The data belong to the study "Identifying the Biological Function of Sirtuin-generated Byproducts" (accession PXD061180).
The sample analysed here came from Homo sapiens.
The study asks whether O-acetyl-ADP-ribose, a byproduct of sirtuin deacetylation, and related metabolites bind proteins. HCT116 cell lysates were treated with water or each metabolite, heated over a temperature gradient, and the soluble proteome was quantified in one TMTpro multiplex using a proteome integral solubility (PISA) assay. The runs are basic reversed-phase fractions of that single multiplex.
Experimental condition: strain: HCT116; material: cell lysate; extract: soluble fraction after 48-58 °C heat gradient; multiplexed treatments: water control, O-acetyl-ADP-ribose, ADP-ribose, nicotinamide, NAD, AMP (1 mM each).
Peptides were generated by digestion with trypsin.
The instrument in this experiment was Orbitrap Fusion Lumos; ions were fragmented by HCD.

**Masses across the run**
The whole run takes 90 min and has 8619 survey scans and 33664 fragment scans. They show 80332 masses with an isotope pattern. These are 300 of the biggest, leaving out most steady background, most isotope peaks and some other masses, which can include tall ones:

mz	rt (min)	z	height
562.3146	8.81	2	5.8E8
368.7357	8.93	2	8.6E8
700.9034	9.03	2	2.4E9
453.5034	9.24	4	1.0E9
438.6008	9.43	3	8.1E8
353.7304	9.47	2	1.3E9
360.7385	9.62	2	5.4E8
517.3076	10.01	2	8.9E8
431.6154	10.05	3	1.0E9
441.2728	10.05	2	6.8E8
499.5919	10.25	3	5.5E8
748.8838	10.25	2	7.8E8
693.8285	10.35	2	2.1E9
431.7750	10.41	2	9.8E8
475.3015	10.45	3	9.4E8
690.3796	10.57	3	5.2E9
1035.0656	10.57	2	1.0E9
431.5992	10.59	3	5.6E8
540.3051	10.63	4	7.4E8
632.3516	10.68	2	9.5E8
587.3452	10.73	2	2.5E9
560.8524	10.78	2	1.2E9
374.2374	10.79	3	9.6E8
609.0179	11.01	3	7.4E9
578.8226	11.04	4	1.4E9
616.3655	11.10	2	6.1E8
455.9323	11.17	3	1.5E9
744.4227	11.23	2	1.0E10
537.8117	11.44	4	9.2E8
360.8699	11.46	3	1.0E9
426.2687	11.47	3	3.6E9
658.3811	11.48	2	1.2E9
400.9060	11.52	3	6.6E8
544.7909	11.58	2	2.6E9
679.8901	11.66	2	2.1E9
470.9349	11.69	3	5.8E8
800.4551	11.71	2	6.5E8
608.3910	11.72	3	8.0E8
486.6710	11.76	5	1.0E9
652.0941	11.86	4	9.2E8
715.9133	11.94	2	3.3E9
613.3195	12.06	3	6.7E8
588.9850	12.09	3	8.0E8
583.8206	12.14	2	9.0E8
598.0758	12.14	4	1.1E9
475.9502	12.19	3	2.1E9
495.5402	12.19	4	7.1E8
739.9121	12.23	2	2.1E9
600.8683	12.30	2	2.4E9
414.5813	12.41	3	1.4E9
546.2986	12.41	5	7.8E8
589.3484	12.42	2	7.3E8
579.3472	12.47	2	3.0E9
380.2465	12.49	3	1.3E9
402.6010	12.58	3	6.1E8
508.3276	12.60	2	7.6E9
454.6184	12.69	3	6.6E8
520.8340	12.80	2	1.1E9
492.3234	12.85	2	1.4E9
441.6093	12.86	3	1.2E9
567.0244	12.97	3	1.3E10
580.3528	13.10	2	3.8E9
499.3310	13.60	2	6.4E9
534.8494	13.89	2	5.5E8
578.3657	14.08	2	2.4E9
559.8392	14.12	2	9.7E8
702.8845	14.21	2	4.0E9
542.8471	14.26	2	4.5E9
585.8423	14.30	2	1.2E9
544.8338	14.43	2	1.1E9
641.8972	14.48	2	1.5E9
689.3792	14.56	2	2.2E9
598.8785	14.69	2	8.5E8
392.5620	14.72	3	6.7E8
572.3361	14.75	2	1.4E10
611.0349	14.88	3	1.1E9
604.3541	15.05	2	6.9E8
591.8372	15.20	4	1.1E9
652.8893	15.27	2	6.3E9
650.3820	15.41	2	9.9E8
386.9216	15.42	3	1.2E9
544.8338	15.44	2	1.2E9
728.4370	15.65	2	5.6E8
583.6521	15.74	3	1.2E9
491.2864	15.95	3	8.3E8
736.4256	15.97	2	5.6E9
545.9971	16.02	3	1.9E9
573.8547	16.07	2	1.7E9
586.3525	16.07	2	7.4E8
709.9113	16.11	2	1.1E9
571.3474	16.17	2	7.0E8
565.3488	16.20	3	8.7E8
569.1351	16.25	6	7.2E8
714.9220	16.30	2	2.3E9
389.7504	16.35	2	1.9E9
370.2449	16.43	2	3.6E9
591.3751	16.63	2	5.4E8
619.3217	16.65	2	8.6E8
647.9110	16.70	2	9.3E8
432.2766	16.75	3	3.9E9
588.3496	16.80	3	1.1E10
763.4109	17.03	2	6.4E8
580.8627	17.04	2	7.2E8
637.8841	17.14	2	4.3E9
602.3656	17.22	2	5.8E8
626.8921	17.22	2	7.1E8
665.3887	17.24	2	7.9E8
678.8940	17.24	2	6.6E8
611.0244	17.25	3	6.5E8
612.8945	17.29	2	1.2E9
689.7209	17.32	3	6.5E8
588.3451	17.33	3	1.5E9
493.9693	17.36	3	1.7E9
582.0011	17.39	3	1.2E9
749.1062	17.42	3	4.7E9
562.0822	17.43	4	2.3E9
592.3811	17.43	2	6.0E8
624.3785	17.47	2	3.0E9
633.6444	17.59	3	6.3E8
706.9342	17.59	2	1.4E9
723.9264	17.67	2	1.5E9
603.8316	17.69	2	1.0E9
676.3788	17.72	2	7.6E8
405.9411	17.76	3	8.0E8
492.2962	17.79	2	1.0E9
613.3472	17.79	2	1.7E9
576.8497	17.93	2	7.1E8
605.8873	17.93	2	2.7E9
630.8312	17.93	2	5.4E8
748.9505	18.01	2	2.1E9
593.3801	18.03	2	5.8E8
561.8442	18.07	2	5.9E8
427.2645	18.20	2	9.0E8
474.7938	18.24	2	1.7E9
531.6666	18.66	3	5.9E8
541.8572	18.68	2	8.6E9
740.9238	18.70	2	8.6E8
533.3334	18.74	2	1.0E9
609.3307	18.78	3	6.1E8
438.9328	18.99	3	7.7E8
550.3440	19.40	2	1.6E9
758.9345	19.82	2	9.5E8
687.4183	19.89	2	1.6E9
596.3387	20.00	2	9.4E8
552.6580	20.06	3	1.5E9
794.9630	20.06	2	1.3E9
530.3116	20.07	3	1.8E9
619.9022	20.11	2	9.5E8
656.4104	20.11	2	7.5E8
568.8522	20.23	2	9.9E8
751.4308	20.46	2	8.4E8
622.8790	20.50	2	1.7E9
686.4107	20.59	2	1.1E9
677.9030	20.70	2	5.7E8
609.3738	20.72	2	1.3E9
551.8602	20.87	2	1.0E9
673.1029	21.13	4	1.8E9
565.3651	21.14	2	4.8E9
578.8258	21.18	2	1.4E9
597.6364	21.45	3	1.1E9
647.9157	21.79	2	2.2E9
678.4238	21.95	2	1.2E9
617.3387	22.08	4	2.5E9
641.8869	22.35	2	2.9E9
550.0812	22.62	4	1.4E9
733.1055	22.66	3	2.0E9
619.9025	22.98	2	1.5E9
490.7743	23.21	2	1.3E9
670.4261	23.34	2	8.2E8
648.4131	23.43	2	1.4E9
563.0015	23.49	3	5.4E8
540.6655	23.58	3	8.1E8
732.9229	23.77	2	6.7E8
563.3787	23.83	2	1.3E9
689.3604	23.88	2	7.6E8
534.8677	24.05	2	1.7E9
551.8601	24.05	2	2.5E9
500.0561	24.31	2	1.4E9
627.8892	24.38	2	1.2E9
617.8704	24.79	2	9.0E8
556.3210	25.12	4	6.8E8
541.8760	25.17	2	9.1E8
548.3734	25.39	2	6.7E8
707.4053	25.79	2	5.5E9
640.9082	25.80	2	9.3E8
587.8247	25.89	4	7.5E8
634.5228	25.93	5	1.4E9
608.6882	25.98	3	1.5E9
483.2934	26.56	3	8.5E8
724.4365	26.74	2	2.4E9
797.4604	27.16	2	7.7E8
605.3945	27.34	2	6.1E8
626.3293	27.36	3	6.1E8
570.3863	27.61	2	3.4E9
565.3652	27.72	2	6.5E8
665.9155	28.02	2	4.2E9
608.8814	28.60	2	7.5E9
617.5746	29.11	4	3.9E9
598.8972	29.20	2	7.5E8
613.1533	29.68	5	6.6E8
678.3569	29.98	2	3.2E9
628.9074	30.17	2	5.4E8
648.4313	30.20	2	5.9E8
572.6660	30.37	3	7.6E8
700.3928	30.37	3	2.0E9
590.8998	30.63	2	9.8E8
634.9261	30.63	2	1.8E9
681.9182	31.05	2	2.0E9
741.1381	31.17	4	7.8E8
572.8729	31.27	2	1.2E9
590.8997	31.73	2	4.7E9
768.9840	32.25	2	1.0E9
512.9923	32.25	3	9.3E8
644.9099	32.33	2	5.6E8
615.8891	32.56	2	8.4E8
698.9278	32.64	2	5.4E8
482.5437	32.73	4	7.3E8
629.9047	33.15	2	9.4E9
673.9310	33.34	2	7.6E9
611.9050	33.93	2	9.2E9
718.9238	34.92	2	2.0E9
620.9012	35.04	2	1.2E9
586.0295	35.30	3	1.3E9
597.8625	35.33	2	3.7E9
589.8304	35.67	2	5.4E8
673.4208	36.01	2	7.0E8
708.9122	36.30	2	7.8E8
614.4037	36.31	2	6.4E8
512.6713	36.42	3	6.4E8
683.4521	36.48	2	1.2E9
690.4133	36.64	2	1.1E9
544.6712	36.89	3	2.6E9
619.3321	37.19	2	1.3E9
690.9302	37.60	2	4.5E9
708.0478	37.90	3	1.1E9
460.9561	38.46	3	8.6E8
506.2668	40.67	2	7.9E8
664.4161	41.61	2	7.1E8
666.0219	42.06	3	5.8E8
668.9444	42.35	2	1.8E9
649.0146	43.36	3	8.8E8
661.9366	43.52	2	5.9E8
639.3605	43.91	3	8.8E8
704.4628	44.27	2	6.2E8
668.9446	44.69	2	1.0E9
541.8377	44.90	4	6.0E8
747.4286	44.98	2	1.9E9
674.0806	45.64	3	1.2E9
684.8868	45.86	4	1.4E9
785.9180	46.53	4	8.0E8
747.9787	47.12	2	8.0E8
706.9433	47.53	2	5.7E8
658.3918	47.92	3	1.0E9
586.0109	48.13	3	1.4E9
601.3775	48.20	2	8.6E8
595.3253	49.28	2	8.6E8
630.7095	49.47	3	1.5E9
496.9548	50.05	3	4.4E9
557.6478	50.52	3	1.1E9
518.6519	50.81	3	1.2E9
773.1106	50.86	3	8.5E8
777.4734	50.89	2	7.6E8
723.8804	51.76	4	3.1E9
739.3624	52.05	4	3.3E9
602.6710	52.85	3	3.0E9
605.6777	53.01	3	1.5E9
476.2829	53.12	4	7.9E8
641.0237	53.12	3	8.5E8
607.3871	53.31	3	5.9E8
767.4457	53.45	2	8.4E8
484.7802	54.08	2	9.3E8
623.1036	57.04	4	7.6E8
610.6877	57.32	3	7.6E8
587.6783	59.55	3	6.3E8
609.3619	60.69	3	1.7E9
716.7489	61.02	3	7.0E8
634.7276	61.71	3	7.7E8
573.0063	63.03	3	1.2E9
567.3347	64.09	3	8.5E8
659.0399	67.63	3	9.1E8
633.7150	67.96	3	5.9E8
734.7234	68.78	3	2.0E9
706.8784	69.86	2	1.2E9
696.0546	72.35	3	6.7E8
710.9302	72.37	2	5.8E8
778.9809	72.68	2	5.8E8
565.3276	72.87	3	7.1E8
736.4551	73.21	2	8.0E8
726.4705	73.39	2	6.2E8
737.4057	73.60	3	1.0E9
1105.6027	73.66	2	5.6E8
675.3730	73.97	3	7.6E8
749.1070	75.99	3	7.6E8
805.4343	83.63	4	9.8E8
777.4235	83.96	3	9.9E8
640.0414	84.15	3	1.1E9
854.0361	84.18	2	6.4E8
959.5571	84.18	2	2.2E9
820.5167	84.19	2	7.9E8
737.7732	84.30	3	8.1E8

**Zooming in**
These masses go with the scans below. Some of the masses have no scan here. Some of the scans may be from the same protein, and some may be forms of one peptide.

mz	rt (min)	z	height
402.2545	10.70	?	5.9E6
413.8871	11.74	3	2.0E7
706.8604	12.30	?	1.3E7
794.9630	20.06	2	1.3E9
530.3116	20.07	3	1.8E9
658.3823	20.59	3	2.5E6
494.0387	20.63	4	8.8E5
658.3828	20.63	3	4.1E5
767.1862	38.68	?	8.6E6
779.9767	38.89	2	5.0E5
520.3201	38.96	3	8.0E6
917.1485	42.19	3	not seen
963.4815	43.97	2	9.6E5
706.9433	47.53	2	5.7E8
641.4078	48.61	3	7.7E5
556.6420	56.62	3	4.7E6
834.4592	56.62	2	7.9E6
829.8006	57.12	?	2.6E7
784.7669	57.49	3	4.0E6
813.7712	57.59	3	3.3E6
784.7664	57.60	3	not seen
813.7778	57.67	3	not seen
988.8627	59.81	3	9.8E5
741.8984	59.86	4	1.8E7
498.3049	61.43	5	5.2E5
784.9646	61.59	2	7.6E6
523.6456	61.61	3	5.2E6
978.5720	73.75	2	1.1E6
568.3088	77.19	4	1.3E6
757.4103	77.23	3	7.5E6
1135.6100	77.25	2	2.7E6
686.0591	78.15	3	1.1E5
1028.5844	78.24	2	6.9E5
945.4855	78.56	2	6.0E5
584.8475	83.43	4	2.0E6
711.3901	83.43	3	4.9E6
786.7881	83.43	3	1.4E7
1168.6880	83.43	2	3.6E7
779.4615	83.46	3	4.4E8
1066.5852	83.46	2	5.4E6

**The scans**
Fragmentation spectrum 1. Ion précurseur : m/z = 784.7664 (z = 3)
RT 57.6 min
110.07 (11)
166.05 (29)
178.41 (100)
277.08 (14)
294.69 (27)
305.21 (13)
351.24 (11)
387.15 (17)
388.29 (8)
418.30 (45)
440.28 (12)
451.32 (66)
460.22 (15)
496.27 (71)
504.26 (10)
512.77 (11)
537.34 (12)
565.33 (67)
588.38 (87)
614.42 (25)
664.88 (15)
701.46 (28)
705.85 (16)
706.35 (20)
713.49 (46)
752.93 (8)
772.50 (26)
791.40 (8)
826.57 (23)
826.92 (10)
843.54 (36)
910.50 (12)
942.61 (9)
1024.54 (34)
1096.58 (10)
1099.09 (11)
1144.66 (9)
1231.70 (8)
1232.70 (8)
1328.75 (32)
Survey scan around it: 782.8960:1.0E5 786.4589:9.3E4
Fragment matches:
  588.38 y2
  565.33 b2
  451.32 y1
  843.54 y5
  1024.54 b6
  1328.75 y10
  701.46 y3
  294.69 y2^2+
  772.50 y4
  387.15 int. PSSD
  664.88 y10^2+
  460.22 int. PTFN
  305.21 cleaved tag
  910.50 b5
  537.34 a2
  351.24 y3^2+
  110.07 Imm-H
  1144.66 y8
  942.61 y6
  1232.70 y9 isotope
  1231.70 y9
Matches:
#1 (tmtpro)-PYPTFNPSSDVAALHK(tmtpro) | 0.99
Source protein: Annexin A1 (ANXA1, P04083)

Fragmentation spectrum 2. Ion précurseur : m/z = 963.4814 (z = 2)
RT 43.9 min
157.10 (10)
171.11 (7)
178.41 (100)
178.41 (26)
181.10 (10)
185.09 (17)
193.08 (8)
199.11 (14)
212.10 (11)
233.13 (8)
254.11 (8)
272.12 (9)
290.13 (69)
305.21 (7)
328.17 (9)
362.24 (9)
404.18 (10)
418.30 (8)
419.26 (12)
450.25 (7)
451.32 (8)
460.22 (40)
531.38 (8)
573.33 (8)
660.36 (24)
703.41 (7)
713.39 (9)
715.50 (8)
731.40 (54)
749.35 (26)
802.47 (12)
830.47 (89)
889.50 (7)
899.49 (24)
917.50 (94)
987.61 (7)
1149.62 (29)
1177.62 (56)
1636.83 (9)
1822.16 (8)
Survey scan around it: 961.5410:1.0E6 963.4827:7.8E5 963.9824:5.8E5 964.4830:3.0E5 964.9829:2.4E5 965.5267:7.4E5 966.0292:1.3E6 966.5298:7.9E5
Fragment matches:
  917.50 b8
  830.47 b7
  290.13 y3
  1177.62 b10
  731.40 b6
  460.22 int. PTFN
  1149.62 a10
  749.35 y7
  660.36 b5
  899.49 b8-H2O
  185.09 int. SP
  199.11 int. PT
  419.26 b2
  802.47 a7
  212.10 int. NP
  157.10 int. SP-CO
  181.10 int. PT-H2O
  404.18 y4
  362.24 b1
  713.39 b6-H2O
  272.12 y3-H2O
  1636.83 b14
  193.08 y2
  573.33 b4
  889.50 a8
  171.11 int. AV
  305.21 cleaved tag
  703.41 a6
Matches:
#1 (tmtpro)-GGPGSAVSPYPTFNPSS | 0.99
Source protein: Annexin A1 (ANXA1, P04083)

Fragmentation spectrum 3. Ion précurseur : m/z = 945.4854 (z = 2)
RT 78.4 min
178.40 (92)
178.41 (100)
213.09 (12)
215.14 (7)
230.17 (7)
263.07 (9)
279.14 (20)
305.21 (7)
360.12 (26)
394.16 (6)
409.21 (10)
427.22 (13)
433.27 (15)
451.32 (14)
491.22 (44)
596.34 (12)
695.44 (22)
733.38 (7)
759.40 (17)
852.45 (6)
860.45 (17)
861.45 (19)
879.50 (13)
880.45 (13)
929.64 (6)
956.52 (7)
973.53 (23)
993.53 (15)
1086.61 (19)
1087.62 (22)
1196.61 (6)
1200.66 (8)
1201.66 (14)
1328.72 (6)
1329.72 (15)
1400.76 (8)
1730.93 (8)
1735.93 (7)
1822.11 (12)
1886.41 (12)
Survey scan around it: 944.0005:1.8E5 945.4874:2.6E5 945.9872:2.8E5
Fragment matches:
  491.22 y4
  360.12 int. PDM(ox)
  973.53 b5
  1087.62 b6 isotope
  279.14 y2
  861.45 b4 isotope
  1086.61 b6
  860.45 b4
  759.40 b3
  433.27 b1
  427.22 y4-CH4SO
  596.34 b2
  1200.66 b7
  305.21 cleaved tag
  215.14 y2-CH4SO
  1328.72 b8
  394.16 y3
Matches:
#1 (tmtpro)-QYYTLLNQAPDM(ox)L | 0.99
Source protein: Ras GTPase-activating protein-binding protein 1 (G3BP1, Q13283)

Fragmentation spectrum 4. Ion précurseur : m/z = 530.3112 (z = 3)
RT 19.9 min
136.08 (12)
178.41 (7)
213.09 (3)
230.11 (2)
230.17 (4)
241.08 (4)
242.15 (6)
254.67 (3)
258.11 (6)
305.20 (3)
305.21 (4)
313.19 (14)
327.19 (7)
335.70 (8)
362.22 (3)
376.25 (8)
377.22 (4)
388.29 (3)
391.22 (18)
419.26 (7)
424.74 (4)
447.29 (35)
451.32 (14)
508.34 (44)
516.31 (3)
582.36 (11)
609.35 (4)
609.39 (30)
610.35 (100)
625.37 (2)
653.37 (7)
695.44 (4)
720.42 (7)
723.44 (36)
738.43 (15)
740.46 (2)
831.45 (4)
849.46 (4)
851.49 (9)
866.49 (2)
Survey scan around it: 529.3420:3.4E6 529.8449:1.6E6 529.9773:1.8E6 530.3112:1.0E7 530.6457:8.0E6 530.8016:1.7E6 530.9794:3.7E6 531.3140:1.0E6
Fragment matches:
  610.35 b3
  508.34 y2
  723.44 b4
  447.29 b2
  609.39 y3
  738.43 y4
  451.32 y1
  136.08 Imm-Y
  582.36 a3
  851.49 b5
  376.25 b1
  720.42 y4-H2O
  258.11 int. QE
  242.15 int. LQ
  849.46 y5-NH3
  424.74 y5-H2O^2+
  305.21 cleaved tag
  695.44 a4
  305.20 y3^2+
  254.67 y2^2+
  866.49 y5
  230.11 int. QE-CO
Matches:
#1 (tmtpro)-AAYLQETGK(tmtpro) | 0.99
Source protein: Annexin A1 (ANXA1, P04083)

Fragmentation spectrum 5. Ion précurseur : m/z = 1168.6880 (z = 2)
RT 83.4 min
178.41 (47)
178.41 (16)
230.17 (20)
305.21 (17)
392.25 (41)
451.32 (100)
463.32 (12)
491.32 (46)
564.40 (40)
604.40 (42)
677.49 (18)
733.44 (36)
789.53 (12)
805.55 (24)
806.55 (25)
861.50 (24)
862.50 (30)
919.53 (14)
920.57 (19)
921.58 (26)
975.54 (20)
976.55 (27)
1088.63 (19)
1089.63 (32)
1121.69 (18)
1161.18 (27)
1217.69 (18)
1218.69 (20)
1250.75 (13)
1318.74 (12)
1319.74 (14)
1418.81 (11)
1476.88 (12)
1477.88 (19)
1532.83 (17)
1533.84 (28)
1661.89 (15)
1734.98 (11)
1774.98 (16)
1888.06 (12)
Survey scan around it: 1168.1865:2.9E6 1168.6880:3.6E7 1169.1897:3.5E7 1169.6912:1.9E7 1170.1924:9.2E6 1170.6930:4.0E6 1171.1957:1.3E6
Fragment matches:
  451.32 y1
  491.32 b2
  604.40 b3
  392.25 b1
  564.40 y2
  733.44 b4
  806.55 y4 isotope
  861.50 b5
  805.55 y4
  975.54 b7
  1088.63 b8
  920.57 y5
  677.49 y3
  305.21 cleaved tag
  463.32 a2
Matches:
#1 (tmtpro)-SVIEQGGIQTVDQLIK(tmtpro) | 0.99
Source protein: Programmed cell death 6-interacting protein (PDCD6IP, Q8WUM4)

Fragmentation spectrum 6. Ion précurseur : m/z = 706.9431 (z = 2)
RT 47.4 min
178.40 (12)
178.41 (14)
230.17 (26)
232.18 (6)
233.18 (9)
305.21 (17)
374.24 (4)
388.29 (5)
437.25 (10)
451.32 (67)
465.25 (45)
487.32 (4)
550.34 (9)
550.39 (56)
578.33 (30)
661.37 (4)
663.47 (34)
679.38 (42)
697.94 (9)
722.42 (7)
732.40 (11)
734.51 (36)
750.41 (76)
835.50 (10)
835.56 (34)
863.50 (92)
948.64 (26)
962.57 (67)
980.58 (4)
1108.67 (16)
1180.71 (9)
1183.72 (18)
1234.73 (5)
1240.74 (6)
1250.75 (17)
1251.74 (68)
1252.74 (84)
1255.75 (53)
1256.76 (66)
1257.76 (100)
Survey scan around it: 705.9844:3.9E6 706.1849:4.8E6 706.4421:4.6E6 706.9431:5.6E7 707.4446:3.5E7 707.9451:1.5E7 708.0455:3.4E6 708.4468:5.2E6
Fragment matches:
  863.50 b5
  750.41 b4
  962.57 b6
  451.32 y1
  550.39 y2
  465.25 b1
  679.38 b3
  734.51 y4
  835.56 y5
  663.47 y3
  578.33 b2
  948.64 y6
  305.21 cleaved tag
  732.40 b4-H2O
  437.25 a1
  835.50 a5
  550.34 a2
  697.94 prec-H2O^2+
  722.42 a4
  661.37 b3-H2O
Matches:
#1 (tmtpro)-C(cam)LTAIVK(tmtpro) | 0.99
Source protein: Annexin A1 (ANXA1, P04083)

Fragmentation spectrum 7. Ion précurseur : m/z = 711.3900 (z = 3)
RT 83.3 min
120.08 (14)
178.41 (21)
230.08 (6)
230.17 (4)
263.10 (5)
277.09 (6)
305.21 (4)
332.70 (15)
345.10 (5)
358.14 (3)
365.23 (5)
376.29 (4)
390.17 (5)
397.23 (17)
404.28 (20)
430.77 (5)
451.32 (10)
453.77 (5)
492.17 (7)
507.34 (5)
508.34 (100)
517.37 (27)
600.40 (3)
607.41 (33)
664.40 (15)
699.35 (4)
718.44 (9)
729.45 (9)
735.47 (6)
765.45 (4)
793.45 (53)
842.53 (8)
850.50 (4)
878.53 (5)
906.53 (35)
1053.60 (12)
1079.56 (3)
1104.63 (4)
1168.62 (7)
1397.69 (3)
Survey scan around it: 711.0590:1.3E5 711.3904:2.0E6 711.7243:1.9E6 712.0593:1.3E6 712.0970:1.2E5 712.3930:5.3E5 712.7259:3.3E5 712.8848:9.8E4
Fragment matches:
  508.34 y2
  793.45 b4
  906.53 b5
  607.41 y3
  517.37 b2
  404.28 b1
  664.40 b3
  120.08 Imm-F
  1053.60 b6
  451.32 y1
  718.44 y4-NH3
  729.45 b4-CH4SO
  842.53 b5-CH4SO
  492.17 int. FDND
  1168.62 b7
  735.47 y4
  230.08 int. DN
  277.09 int. M(ox)E
  878.53 a5
  345.10 int. DND
  390.17 int. IM(ox)E
  263.10 int. FD
  376.29 a1
  765.45 a4
  305.21 cleaved tag
  1104.63 b7-CH4SO
  850.50 y5
  600.40 b3-CH4SO
  358.14 int. NDQ
  1397.69 b9
  1079.56 y7
Matches:
#1 (tmtpro)-VIM(ox)ELFDNDQVGK(tmtpro) | 0.99
Source protein: Myoferlin (MYOF, Q9NZM1)

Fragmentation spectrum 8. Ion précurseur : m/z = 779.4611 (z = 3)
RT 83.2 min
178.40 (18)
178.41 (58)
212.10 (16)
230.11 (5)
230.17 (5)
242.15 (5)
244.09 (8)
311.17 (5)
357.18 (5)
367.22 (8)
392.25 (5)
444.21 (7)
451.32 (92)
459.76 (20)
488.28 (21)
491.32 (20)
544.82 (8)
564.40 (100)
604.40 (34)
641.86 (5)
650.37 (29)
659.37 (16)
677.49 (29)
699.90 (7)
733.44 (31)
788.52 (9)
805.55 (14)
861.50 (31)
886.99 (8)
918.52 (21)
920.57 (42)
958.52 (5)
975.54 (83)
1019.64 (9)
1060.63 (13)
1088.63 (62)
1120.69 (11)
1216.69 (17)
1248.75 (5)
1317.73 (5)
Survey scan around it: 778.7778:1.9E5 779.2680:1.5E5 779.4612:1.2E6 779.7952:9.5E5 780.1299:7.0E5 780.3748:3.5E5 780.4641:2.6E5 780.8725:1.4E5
The same neutral mass as scan 5, at another charge and at about the same time. The peaks in common include that scan's b5, b7, b8, y1, y2, y3, y4 and y5.
Fragment matches:
  564.40 y2
  451.32 y1
  975.54 b7
  1088.63 b8
  920.57 y5
  604.40 b3
  733.44 b4
  861.50 b5
  677.49 y3
  918.52 b6
  491.32 b2
  1216.69 b9
  212.10 int. QT-H2O
  805.55 y4
  1060.63 a8
  1120.69 y7
  788.52 y4-NH3
  1019.64 y6
  244.09 int. DQ
  444.21 int. QTVD
  392.25 b1
  1317.73 b10
  958.52 b7-NH3
  1248.75 y8
  230.11 int. QT
  242.15 int. IQ
  357.18 int. DQL
Matches:
#1 (tmtpro)-SVIEQGGIQTVDQLIK(tmtpro) | 0.99
Source protein: Programmed cell death 6-interacting protein (PDCD6IP, Q8WUM4)

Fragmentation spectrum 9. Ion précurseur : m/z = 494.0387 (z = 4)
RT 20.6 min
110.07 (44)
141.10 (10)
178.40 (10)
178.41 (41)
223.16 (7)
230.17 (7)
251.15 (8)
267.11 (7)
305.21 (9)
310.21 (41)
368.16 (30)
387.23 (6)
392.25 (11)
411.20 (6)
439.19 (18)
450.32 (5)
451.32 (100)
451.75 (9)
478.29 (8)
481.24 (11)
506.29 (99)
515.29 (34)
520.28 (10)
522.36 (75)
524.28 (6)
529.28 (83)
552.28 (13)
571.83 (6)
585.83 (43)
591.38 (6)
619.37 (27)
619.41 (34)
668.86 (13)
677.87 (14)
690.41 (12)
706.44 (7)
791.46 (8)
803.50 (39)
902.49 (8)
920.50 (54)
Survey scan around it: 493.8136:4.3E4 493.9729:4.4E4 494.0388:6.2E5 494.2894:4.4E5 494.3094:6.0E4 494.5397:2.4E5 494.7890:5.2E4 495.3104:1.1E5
Fragment matches:
  451.32 y1
  506.29 b2
  529.28 b7^2+
  522.36 y2
  920.50 b6
  110.07 Imm-H
  585.83 b8^2+
  310.21 y3^2+
  803.50 y5
  619.41 y3
  368.16 int. TEH
  619.37 b3
  439.19 int. ATEH
  677.87 b10^2+
  668.86 b10-H2O^2+
  690.41 b4
  481.24 int. TEHI
  392.25 b1
  520.28 b7-H2O^2+
  305.21 cleaved tag
  251.15 int. HI
  478.29 a2
  902.49 b6-H2O
  791.46 b5
  706.44 y4
  223.16 int. HI-CO
  267.11 int. EH
  591.38 a3
Matches:
#1 (tmtpro)-SNIATEHIPSPAK(tmtpro) | 0.99
Source protein: Hydroxymethylglutaryl-CoA synthase, cytoplasmic (HMGCS1, Q01581)

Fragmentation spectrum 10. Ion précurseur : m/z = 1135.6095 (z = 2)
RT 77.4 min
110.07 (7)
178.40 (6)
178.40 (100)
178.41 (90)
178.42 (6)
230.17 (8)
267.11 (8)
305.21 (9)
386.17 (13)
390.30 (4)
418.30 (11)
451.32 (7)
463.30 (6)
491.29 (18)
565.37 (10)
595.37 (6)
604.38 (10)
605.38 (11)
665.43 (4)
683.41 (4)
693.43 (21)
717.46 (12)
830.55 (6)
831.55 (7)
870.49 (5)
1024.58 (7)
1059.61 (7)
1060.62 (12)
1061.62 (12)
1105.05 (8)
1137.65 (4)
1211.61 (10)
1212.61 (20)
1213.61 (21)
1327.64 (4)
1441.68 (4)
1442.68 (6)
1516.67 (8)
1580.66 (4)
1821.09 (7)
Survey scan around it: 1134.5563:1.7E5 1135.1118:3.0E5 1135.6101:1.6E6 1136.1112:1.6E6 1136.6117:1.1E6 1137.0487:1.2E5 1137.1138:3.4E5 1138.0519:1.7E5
Fragment matches:
  491.29 b1
  717.46 b3
  1211.61 y9
  604.38 b2
  305.21 cleaved tag
  1059.61 b6
  451.32 y1
  830.55 b4
  595.37 y3
  463.30 a1
  870.49 y6
Matches:
#1 (tmtpro)-WLLLNDPEDTSSGSK(tmtpro) | 0.99
Source protein: Myoferlin (MYOF, Q9NZM1)

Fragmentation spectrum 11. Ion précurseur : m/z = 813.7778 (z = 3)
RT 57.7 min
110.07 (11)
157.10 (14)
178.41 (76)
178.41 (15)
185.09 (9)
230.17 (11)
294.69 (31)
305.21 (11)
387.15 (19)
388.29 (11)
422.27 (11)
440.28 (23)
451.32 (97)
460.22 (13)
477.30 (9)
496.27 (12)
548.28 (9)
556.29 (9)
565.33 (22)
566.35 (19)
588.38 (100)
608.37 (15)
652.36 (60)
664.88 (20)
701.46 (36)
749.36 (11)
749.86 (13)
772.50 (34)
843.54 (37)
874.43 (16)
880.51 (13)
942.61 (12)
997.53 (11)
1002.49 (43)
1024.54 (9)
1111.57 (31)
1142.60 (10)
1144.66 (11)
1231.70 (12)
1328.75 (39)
Compared with scan 1, this peptide measures about 87.03 Da heavier. Shared peaks include that scan's y3, y4, y5, y6, y8, y9, y10 and y10^2+. Moved by the same mass: that scan's b2 to 652.36 (b3 here), b5 to 997.53 (b6 here), b6 to 1111.57 (b7 here).
Fragment matches:
  588.38 y2
  451.32 y1
  652.36 b3
  1328.75 y10
  843.54 y5
  701.46 y3
  772.50 y4
  1111.57 b7
  294.69 y2^2+
  664.88 y10^2+
  387.15 int. PSSD
  157.10 int. PS-CO
  460.22 int. PTFN
  1231.70 y9
  942.61 y6
  422.27 y5^2+
  305.21 cleaved tag
  1144.66 y8
  997.53 b6
  110.07 Imm-H
  185.09 int. PS
  1024.54 y16^2+
Matches:
#1 (tmtpro)-SPYPTFNPSSDVAALHK(tmtpro) | 0.99
Source protein: Annexin A1 (ANXA1, P04083)

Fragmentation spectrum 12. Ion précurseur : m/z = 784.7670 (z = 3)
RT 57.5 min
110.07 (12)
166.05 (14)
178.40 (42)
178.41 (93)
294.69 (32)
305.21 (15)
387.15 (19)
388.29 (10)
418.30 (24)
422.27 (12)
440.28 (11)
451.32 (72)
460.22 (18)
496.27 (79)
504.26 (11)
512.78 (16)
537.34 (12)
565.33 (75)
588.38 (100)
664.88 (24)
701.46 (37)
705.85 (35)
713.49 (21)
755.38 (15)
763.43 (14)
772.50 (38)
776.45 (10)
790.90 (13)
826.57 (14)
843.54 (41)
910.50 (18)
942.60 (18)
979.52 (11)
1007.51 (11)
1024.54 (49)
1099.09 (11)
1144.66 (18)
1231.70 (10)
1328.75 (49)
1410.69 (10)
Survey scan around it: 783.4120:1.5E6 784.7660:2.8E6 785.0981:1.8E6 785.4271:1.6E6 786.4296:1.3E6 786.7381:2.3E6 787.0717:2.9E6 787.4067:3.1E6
The same precursor as scan 1 and at about the same time. Recurring here: scan 1's y3, y4, y5, y6, y8, y9, y10 and y10^2+.
Fragment matches:
  588.38 y2
  565.33 b2
  451.32 y1
  1328.75 y10
  1024.54 b6
  843.54 y5
  772.50 y4
  701.46 y3
  294.69 y2^2+
  664.88 y10^2+
  387.15 int. PSSD
  1144.66 y8
  910.50 b5
  942.60 y6
  460.22 int. PTFN
  305.21 cleaved tag
  763.43 b4
  110.07 Imm-H
  422.27 y5^2+
  537.34 a2
  1007.51 b6-NH3
  1410.69 b10
  1231.70 y9
Matches:
#1 (tmtpro)-PYPTFNPSSDVAALHK(tmtpro) | 0.99
Source protein: Annexin A1 (ANXA1, P04083)

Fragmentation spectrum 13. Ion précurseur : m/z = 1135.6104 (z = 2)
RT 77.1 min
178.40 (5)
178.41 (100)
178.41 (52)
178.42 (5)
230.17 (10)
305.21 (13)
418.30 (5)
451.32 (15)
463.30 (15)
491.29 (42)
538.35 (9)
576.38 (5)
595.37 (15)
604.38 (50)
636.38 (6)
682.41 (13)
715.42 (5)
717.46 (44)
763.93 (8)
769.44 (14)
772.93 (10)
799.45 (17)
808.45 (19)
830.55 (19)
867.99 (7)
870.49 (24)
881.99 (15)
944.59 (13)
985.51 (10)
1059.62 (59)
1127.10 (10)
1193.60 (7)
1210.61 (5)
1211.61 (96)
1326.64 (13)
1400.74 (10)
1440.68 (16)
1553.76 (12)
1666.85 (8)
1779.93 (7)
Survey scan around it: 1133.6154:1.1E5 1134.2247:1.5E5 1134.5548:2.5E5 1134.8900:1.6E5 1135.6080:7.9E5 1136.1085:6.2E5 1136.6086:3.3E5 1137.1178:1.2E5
Same precursor as scan 10 and at about the same time. The peaks in common include that scan's b2, b3, b4, b6, y1, y3, y6 and y9.
Fragment matches:
  1211.61 y9
  1059.62 b6
  604.38 b2
  717.46 b3
  491.29 b1
  870.49 y6
  830.55 b4
  1440.68 y11
  595.37 y3
  463.30 a1
  451.32 y1
  769.44 y5
  944.59 b5
  305.21 cleaved tag
  682.41 y4
  1326.64 y10
  1553.76 y12
  985.51 y7
  1127.10 prec-NH3^2+
  1400.74 b9
  538.35 y2
  1666.85 y13
  1193.60 y9-H2O
  1779.93 y14
  576.38 a2
Matches:
#1 (tmtpro)-WLLLNDPEDTSSGSK(tmtpro) | 0.99
Source protein: Myoferlin (MYOF, Q9NZM1)

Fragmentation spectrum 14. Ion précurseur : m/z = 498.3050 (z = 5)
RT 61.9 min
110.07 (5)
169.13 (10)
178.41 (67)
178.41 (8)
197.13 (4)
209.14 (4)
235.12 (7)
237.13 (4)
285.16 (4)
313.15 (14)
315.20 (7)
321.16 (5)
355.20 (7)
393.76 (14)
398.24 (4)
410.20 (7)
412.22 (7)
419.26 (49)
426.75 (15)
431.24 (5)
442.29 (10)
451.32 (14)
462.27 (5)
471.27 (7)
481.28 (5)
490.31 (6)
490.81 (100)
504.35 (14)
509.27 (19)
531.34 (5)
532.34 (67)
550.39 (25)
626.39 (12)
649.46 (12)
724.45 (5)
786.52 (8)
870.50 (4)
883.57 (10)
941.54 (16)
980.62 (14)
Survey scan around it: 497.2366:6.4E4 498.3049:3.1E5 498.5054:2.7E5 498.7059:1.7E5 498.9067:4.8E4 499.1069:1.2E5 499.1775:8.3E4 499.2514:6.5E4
Fragment matches:
  490.81 y6^2+
  532.34 b2
  419.26 b1
  550.39 y2
  509.27 int. PPSGAV
  941.54 b7
  313.15 int. PSGA
  451.32 y1
  980.62 y6
  504.35 a2
  393.76 y4^2+
  626.39 y9^2+
  649.46 y3
  169.13 int. VP-CO
  883.57 y5
  442.29 y5^2+
  786.52 y4
  235.12 int. PH
  410.20 int. PPSGA
  355.20 int. PVTG
  412.22 int. PSGAV
  110.07 Imm-H
  724.45 y11^2+
  431.24 int. PPHV
  870.50 b6
  197.13 int. VP
  237.13 int. HV
  209.14 int. HV-CO
Matches:
#1 (tmtpro)-NLPPSGAVPVTGIPPHVVK(tmtpro) | 0.99
Source protein: Ras GTPase-activating protein-binding protein 1 (G3BP1, Q13283)

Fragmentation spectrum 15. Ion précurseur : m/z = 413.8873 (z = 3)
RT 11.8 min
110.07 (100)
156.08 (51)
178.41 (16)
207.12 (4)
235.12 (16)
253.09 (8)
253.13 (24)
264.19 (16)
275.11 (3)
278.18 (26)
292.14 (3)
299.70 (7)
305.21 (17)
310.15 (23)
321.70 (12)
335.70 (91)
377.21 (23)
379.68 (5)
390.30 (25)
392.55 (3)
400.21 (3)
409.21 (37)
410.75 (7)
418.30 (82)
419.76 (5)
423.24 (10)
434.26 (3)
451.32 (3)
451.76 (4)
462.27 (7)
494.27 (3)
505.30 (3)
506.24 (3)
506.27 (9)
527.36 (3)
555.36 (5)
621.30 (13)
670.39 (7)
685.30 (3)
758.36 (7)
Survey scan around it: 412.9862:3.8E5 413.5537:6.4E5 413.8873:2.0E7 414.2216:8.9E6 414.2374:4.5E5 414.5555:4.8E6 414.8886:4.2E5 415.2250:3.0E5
Fragment matches:
  110.07 Imm-H
  335.70 b3^2+
  418.30 b1
  156.08 y1
  409.21 b4^2+
  278.18 b2^2+
  390.30 a1
  253.13 y2
  310.15 y3
  305.21 cleaved tag
  235.12 y2-H2O
  621.30 y6-CH4SO
  423.24 y4
  506.27 y5-CH4SO
  253.09 int. HD
  670.39 b3
  758.36 y7-CH4SO
  555.36 b2
  494.27 b6^2+
  685.30 y6
  292.14 y3-H2O
  527.36 a2
  400.21 b4-H2O^2+
  392.55 prec-CH4SO^3+
Matches:
#1 (tmtpro)-LHDM(ox)LGPH | 0.99
Source protein: Chromodomain-helicase-DNA-binding protein 4 (CHD4, Q14839)

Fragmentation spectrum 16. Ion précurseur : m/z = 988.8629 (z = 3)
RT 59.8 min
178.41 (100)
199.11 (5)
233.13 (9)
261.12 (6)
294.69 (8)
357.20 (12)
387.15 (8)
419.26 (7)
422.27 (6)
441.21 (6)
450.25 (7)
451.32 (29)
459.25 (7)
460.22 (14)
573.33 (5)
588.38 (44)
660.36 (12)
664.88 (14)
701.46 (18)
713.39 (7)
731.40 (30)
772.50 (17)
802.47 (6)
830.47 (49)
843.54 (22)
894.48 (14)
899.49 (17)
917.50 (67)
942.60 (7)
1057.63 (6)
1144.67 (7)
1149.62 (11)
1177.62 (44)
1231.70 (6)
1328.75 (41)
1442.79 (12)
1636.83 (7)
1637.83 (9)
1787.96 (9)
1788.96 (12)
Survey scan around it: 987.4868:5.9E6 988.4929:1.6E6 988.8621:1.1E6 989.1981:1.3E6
Against scan 11, the neutral mass is about 525.26 Da heavier. Shared peaks include that scan's y4, y5, y5^2+, y6, y8, y9, y10 and y10^2+. Shifted by that mass: scan 11's b3 to 1177.62 (b10 here), b7 to 1636.83 (b14 here).
Fragment matches:
  917.50 b8
  830.47 b7
  1177.62 b10
  588.38 y2
  1328.75 y10
  731.40 b6
  451.32 y1
  843.54 y5
  701.46 y3
  899.49 b8-H2O
  772.50 y4
  460.22 int. PTFN
  664.88 y10^2+
  894.48 y14^2+
  660.36 b5
  1788.96 y14 isotope
  1442.79 y11
  1149.62 a10
  1637.83 b14 isotope
  1787.96 y14
  233.13 int. PY-CO
  294.69 y2^2+
  387.15 int. PSSD
  942.60 y6
  419.26 b2
  1636.83 b14
  713.39 b6-H2O
  1144.67 y8
  422.27 y5^2+
  1057.63 y7
  1231.70 y9
  802.47 a7
  261.12 int. PY
  199.11 int. PT
  573.33 b4
Matches:
#1 (tmtpro)-GGPGSAVSPYPTFNPSSDVAALHK(tmtpro) | 0.99
Source protein: Annexin A1 (ANXA1, P04083)

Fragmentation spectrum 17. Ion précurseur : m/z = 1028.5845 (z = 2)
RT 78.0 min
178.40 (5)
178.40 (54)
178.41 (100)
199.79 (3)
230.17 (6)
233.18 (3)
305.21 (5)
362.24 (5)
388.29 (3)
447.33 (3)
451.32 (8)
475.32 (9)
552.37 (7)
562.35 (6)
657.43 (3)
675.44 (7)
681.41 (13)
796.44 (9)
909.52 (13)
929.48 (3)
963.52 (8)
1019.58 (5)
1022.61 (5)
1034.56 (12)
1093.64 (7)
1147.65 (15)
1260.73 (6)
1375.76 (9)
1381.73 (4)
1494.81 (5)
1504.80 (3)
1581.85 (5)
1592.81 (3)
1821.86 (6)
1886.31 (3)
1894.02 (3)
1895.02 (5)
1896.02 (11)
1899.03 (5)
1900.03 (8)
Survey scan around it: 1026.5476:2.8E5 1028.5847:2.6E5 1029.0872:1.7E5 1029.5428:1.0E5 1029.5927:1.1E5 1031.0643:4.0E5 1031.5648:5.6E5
Fragment matches:
  1147.65 b8
  909.52 y5
  681.41 y3
  1034.56 b7
  796.44 y4
  475.32 b2
  1375.76 b10
  451.32 y1
  963.52 b6
  675.44 b4
  1093.64 y7
  552.37 y2
  562.35 b3
  1260.73 b9
  1581.85 y11
  1019.58 prec-H2O^2+
  1494.81 y10
  305.21 cleaved tag
  362.24 b1
  1022.61 y6
  1381.73 y9
  447.33 a2
  1504.80 b11
  657.43 b4-H2O
Matches:
#1 (tmtpro)-GISLC(cam)QAILDETK(tmtpro) | 0.99
Source protein: Annexin A1 (ANXA1, P04083)

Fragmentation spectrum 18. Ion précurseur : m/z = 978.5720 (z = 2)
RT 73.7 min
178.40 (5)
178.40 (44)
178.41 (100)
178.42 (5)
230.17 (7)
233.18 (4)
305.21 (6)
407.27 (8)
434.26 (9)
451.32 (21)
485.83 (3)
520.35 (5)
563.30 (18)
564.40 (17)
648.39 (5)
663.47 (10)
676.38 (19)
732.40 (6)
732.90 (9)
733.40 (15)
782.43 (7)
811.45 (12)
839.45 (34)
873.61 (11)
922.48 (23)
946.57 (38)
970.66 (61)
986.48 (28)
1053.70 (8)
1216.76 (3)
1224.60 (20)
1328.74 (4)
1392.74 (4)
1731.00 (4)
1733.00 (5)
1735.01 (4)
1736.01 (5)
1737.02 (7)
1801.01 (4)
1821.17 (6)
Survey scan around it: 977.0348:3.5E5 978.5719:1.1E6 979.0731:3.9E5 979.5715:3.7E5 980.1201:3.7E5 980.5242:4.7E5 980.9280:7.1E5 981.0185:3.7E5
Fragment matches:
  970.66 y6
  946.57 prec-CH4SO^2+
  839.45 b4
  986.48 b5
  922.48 b5-CH4SO
  451.32 y1
  676.38 b3
  563.30 b2
  564.40 y2
  811.45 a4
  873.61 y5
  663.47 y3
  434.26 b1
  1053.70 y7-CH4SO
  407.27 int. PPLV
  305.21 cleaved tag
  648.39 a3
  520.35 int. PPLVI
  1392.74 b9
  1328.74 b9-CH4SO
  1216.76 y8-CH4SO
  485.83 y6^2+
Matches:
#1 (tmtpro)-EELYM(ox)PPLVIK(tmtpro) | 0.99
Source protein: Myoferlin (MYOF, Q9NZM1)

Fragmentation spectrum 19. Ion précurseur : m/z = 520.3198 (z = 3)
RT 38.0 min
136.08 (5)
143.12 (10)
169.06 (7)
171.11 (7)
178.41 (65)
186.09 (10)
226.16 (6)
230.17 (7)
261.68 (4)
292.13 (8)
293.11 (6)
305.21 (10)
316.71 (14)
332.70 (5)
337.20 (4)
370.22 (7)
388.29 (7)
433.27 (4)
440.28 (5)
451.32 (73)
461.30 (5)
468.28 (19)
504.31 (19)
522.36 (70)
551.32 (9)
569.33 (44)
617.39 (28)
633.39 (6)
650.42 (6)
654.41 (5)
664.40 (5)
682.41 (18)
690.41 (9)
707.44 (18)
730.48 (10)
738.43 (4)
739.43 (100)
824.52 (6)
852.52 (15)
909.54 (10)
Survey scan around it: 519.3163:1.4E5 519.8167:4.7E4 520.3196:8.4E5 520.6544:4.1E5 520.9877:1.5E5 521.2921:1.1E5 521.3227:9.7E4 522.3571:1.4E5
Fragment matches:
  739.43 b4
  451.32 y1
  522.36 y2
  569.33 b2
  468.28 b1
  707.44 y4
  682.41 b3
  852.52 b5
  143.12 int. IG-CO
  305.21 cleaved tag
  909.54 b6
  186.09 int. GQ
  690.41 y4-NH3
  551.32 b2-H2O
  171.11 int. IG
  226.16 y1^2+
  824.52 a5
  650.42 y3
  633.39 y3-NH3
  664.40 b3-H2O
  136.08 Imm-Y
  654.41 a3
  440.28 a1
  261.68 y2^2+
Matches:
#1 (tmtpro)-YTIGLGQAK(tmtpro) | 0.99
Source protein: Hydroxymethylglutaryl-CoA synthase, cytoplasmic (HMGCS1, Q01581)

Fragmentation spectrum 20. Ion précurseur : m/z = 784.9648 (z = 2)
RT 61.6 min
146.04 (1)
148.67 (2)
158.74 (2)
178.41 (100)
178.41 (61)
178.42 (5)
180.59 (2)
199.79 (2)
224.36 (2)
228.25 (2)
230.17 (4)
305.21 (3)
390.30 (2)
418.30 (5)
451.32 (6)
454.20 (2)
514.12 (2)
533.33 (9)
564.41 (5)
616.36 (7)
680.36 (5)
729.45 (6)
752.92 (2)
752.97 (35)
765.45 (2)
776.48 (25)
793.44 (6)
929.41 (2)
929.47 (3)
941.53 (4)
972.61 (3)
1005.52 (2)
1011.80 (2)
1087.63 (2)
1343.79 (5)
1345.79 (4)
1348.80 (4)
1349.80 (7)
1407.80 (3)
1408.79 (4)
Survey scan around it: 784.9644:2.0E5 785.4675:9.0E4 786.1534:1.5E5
Fragment matches:
  752.97 prec-CH4SO^2+
  776.48 y4
  533.33 b2
  616.36 b3-CH4SO
  793.44 b4
  451.32 y1
  729.45 b4-CH4SO
  418.30 b1
  564.41 y2
  680.36 b3
  941.53 b6-CH4SO
  305.21 cleaved tag
  972.61 y6-CH4SO
  1087.63 y7-CH4SO
  390.30 a1
  1005.52 b6
  765.45 a4
Matches:
#1 (tmtpro)-LDM(ox)IPDLK(tmtpro) | 0.99
Source protein: Myoferlin (MYOF, Q9NZM1)

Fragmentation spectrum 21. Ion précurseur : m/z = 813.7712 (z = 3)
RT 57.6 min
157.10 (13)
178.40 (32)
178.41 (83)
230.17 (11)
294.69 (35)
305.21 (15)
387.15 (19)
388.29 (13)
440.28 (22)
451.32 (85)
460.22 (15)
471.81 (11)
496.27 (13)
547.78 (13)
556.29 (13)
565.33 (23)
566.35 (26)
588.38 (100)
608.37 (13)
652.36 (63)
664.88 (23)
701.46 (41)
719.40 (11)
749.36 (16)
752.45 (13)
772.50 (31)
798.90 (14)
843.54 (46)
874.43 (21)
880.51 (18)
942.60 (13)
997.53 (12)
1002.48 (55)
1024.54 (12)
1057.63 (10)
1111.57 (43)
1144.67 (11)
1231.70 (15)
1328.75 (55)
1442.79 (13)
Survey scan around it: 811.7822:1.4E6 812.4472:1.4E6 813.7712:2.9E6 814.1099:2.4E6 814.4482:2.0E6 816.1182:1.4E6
The same precursor as scan 11 and at about the same time. The peaks in common include that scan's y4, y5, y6, y8, y9, y10, y10^2+ and y16^2+.
Fragment matches:
  588.38 y2
  451.32 y1
  652.36 b3
  1328.75 y10
  843.54 y5
  1111.57 b7
  701.46 y3
  294.69 y2^2+
  772.50 y4
  664.88 y10^2+
  387.15 int. PSSD
  305.21 cleaved tag
  460.22 int. PTFN
  1231.70 y9
  942.60 y6
  1442.79 y11
  997.53 b6
  1024.54 y16^2+
  1144.67 y8
  471.81 y6^2+
  1057.63 y7
Matches:
#1 (tmtpro)-SPYPTFNPSSDVAALHK(tmtpro) | 0.90
Source protein: Annexin A1 (ANXA1, P04083)

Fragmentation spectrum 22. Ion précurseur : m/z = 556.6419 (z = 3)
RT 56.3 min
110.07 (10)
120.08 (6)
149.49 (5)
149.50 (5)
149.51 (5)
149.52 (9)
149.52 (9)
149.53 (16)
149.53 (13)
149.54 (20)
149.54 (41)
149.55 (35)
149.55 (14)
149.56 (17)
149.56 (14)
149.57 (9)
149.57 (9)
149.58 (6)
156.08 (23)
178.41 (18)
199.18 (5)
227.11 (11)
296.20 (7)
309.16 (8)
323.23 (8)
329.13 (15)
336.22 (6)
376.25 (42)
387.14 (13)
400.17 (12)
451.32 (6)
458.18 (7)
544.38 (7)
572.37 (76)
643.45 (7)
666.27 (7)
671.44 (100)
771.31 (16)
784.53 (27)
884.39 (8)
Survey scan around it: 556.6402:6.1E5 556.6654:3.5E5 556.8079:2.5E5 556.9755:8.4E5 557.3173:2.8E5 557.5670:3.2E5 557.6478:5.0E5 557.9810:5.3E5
Fragment matches:
  671.44 b4
  572.37 b3
  376.25 b1
  784.53 b5
  156.08 y1
  771.31 y7
  329.13 int. PAC(cam)
  387.14 y3
  400.17 int. PAC(cam)A
  227.11 y2
  110.07 Imm-H
  884.39 y8
  544.38 a3
  666.27 y6-H2O
  643.45 a4
  458.18 y4
  296.20 int. PVV
Matches:
#1 (tmtpro)-APVVLLSEPAC(cam)AH | 0.99
Source protein: 2-(3-amino-3-carboxypropyl)histidine synthase subunit 2 (DPH2, Q9BQC3)

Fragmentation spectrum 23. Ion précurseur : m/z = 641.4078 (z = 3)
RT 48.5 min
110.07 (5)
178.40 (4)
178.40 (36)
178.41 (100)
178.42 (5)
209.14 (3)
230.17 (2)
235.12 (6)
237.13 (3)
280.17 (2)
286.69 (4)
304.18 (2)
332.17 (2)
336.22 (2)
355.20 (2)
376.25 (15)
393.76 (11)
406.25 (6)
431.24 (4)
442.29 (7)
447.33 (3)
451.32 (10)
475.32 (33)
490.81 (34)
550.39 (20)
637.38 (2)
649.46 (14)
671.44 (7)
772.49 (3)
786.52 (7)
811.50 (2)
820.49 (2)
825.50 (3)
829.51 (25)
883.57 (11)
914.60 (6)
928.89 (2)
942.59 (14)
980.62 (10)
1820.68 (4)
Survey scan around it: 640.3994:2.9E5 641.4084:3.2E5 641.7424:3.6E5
Against scan 14, this peptide measures about 565.29 Da lighter. Recurring here: that scan's y2, y3, y4, y4^2+, y5, y5^2+, y6 and y6^2+. Moved by the same mass: that scan's b7 to 376.25 (b1 here).
Fragment matches:
  490.81 y6^2+
  475.32 b2
  829.51 b6
  550.39 y2
  376.25 b1
  649.46 y3
  942.59 b7
  883.57 y5
  393.76 y4^2+
  980.62 y6
  451.32 y1
  671.44 b4
  442.29 y5^2+
  786.52 y4
  235.12 int. PH
  914.60 a7
  110.07 Imm-H
  431.24 int. PPHV
  772.49 b5
  209.14 int. HV-CO
  447.33 a2
  237.13 int. HV
  811.50 b6-H2O
  332.17 int. PPH
  637.38 b10^2+
  355.20 int. PVTG
Matches:
#1 (tmtpro)-AVPVTGIPPHVVK(tmtpro) | 0.99
Source protein: Ras GTPase-activating protein-binding protein 1 (G3BP1, Q13283)

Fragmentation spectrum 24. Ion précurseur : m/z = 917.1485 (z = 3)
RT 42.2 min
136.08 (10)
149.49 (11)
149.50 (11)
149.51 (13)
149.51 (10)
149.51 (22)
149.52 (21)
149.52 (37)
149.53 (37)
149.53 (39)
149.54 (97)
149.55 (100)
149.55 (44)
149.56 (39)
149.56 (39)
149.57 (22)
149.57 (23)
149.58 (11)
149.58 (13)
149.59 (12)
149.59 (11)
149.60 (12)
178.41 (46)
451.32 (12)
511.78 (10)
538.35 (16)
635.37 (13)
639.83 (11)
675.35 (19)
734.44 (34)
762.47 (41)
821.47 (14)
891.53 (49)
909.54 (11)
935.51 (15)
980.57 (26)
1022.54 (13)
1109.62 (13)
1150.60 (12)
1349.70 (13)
Fragment matches:
  891.53 y5-H2O
  762.47 y4
  734.44 b4
  980.57 y6
  538.35 y2
  935.51 b6
  821.47 b5
  1109.62 y7
  635.37 b3
  1022.54 b7
  1349.70 b10
  1150.60 b8
  451.32 y1
  909.54 y5
  136.08 Imm-Y
Matches:
#1 (tmtpro)-QTTVSNSQQAYQEAFE(-h2o)ISK(tmtpro) | 0.85
Source protein: 14-3-3 protein beta/alpha (YWHAB, P31946)

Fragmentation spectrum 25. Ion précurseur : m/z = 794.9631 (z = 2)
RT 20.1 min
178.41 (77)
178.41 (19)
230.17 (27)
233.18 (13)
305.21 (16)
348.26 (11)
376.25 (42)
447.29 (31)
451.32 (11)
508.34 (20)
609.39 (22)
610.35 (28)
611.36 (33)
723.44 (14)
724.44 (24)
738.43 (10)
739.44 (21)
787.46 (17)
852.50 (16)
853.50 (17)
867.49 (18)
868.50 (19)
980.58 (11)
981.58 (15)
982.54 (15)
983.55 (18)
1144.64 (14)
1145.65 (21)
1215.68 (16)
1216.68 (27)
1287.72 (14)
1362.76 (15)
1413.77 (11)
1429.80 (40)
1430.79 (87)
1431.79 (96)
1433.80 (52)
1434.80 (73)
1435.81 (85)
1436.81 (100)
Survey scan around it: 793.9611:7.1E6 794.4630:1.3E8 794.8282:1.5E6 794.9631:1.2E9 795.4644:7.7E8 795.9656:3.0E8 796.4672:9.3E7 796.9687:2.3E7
The same neutral mass as scan 4, in a different charge state and at about the same time. The peaks in common include that scan's b1, b2, b3, b4, y1, y2, y3 and y4.
Fragment matches:
  376.25 b1
  447.29 b2
  610.35 b3
  609.39 y3
  508.34 y2
  305.21 cleaved tag
  723.44 b4
  451.32 y1
  348.26 a1
  738.43 y4
Matches:
#1 (tmtpro)-AAYLQETGK(tmtpro) | 0.99
Source protein: Annexin A1 (ANXA1, P04083)

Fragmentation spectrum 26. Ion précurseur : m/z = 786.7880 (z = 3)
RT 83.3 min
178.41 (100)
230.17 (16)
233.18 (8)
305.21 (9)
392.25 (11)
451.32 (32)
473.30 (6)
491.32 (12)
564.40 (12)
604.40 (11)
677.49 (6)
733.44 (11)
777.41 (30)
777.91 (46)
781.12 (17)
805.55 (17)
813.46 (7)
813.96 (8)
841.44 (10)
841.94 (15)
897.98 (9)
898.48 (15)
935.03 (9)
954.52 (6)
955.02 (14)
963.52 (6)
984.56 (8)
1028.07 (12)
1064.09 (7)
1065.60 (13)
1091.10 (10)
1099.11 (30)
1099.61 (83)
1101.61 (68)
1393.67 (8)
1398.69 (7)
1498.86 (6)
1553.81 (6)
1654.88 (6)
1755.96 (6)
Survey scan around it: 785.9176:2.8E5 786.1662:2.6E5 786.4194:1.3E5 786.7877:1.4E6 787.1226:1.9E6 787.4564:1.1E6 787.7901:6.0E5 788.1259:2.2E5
Against scan 8, this peptide measures about 21.98 Da heavier. Shared peaks include scan 8's b1, b2, b3, b4, y1, y2, y3 and y4.
Fragment matches:
  451.32 y1
  781.12 prec-NH3^3+
  805.55 y4
  564.40 y2
  491.32 b2
  733.44 b4
  604.40 b3
  392.25 b1
  305.21 cleaved tag
  813.96 y12^2+ isotope
  813.46 y12^2+
  1553.81 b12
  473.30 b2-H2O
  677.49 y3
Matches:
#1 (tmtpro)-SVIEQGGIQTVDQLIK(tmtpro), carrying a sodium ion in place of a proton (+21.982 Da) at an undetermined site | 0.90
Source protein: Programmed cell death 6-interacting protein (PDCD6IP, Q8WUM4)

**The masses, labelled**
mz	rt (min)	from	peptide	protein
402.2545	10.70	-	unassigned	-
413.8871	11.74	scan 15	(tmtpro)-LHDM(ox)LGPH	CHD4
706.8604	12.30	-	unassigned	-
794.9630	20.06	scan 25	(tmtpro)-AAYLQETGK(tmtpro)	ANXA1
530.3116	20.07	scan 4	(tmtpro)-AAYLQETGK(tmtpro)	ANXA1
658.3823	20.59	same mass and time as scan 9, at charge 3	(tmtpro)-SNIATEHIPSPAK(tmtpro)	HMGCS1
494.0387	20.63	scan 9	(tmtpro)-SNIATEHIPSPAK(tmtpro)	HMGCS1
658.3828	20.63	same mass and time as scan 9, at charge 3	(tmtpro)-SNIATEHIPSPAK(tmtpro)	HMGCS1
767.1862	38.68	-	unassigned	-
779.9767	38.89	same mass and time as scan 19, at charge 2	(tmtpro)-YTIGLGQAK(tmtpro)	HMGCS1
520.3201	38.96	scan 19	(tmtpro)-YTIGLGQAK(tmtpro)	HMGCS1
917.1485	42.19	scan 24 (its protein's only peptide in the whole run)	(tmtpro)-QTTVSNSQQAYQEAFE(-h2o)ISK(tmtpro)	YWHAB (rests on one peptide)
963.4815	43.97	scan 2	(tmtpro)-GGPGSAVSPYPTFNPSS	ANXA1
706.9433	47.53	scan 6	(tmtpro)-C(cam)LTAIVK(tmtpro)	ANXA1
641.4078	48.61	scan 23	(tmtpro)-AVPVTGIPPHVVK(tmtpro)	G3BP1
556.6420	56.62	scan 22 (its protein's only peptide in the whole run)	(tmtpro)-APVVLLSEPAC(cam)AH	DPH2 (rests on one peptide)
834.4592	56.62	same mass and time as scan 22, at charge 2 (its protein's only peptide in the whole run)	(tmtpro)-APVVLLSEPAC(cam)AH	DPH2 (rests on one peptide)
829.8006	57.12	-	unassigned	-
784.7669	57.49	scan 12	(tmtpro)-PYPTFNPSSDVAALHK(tmtpro)	ANXA1
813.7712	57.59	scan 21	(tmtpro)-SPYPTFNPSSDVAALHK(tmtpro)	ANXA1
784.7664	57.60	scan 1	(tmtpro)-PYPTFNPSSDVAALHK(tmtpro)	ANXA1
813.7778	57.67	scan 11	(tmtpro)-SPYPTFNPSSDVAALHK(tmtpro)	ANXA1
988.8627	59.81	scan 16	(tmtpro)-GGPGSAVSPYPTFNPSSDVAALHK(tmtpro)	ANXA1
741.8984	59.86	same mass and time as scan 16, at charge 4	(tmtpro)-GGPGSAVSPYPTFNPSSDVAALHK(tmtpro)	ANXA1
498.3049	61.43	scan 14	(tmtpro)-NLPPSGAVPVTGIPPHVVK(tmtpro)	G3BP1
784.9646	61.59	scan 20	(tmtpro)-LDM(ox)IPDLK(tmtpro)	MYOF
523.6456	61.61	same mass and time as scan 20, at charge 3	(tmtpro)-LDM(ox)IPDLK(tmtpro)	MYOF
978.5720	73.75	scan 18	(tmtpro)-EELYM(ox)PPLVIK(tmtpro)	MYOF
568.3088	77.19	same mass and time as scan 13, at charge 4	(tmtpro)-WLLLNDPEDTSSGSK(tmtpro)	MYOF
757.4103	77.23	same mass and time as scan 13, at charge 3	(tmtpro)-WLLLNDPEDTSSGSK(tmtpro)	MYOF
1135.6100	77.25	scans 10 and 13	(tmtpro)-WLLLNDPEDTSSGSK(tmtpro)	MYOF
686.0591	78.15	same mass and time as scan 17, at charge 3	(tmtpro)-GISLC(cam)QAILDETK(tmtpro)	ANXA1
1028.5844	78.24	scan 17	(tmtpro)-GISLC(cam)QAILDETK(tmtpro)	ANXA1
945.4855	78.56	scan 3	(tmtpro)-QYYTLLNQAPDM(ox)L	G3BP1
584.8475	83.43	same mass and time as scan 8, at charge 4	(tmtpro)-SVIEQGGIQTVDQLIK(tmtpro)	PDCD6IP
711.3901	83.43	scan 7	(tmtpro)-VIM(ox)ELFDNDQVGK(tmtpro)	MYOF
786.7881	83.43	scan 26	(tmtpro)-SVIEQGGIQTVDQLIK(tmtpro) with a sodium ion in place of a proton (+21.982 Da) (unlocalised)	PDCD6IP
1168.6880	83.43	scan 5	(tmtpro)-SVIEQGGIQTVDQLIK(tmtpro)	PDCD6IP
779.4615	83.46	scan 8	(tmtpro)-SVIEQGGIQTVDQLIK(tmtpro)	PDCD6IP
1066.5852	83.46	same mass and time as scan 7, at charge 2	(tmtpro)-VIM(ox)ELFDNDQVGK(tmtpro)	MYOF

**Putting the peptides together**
- Scans 1, 2, 4, 6, 11, 12, 16, 17, 21 and 25: 7 peptides of Annexin A1 (ANXA1, P04083). These scans cover residues 30-53, 82-90, 263-269 and 320-332 of its 346 residues.
- Scans 3, 14 and 23: 3 peptides of Ras GTPase-activating protein-binding protein 1 (G3BP1, Q13283). These scans cover residues 18-30 and 258-276 of its 466 residues.
- Scans 7, 10, 13, 18 and 20: 4 peptides of Myoferlin (MYOF, Q9NZM1). These scans cover residues 299-313, 1211-1223, 1366-1376 and 1921-1928 of its 2061 residues.
- Scans 9 and 19: 2 peptides of Hydroxymethylglutaryl-CoA synthase, cytoplasmic (HMGCS1, Q01581). These scans cover residues 47-55 and 486-498 of its 520 residues.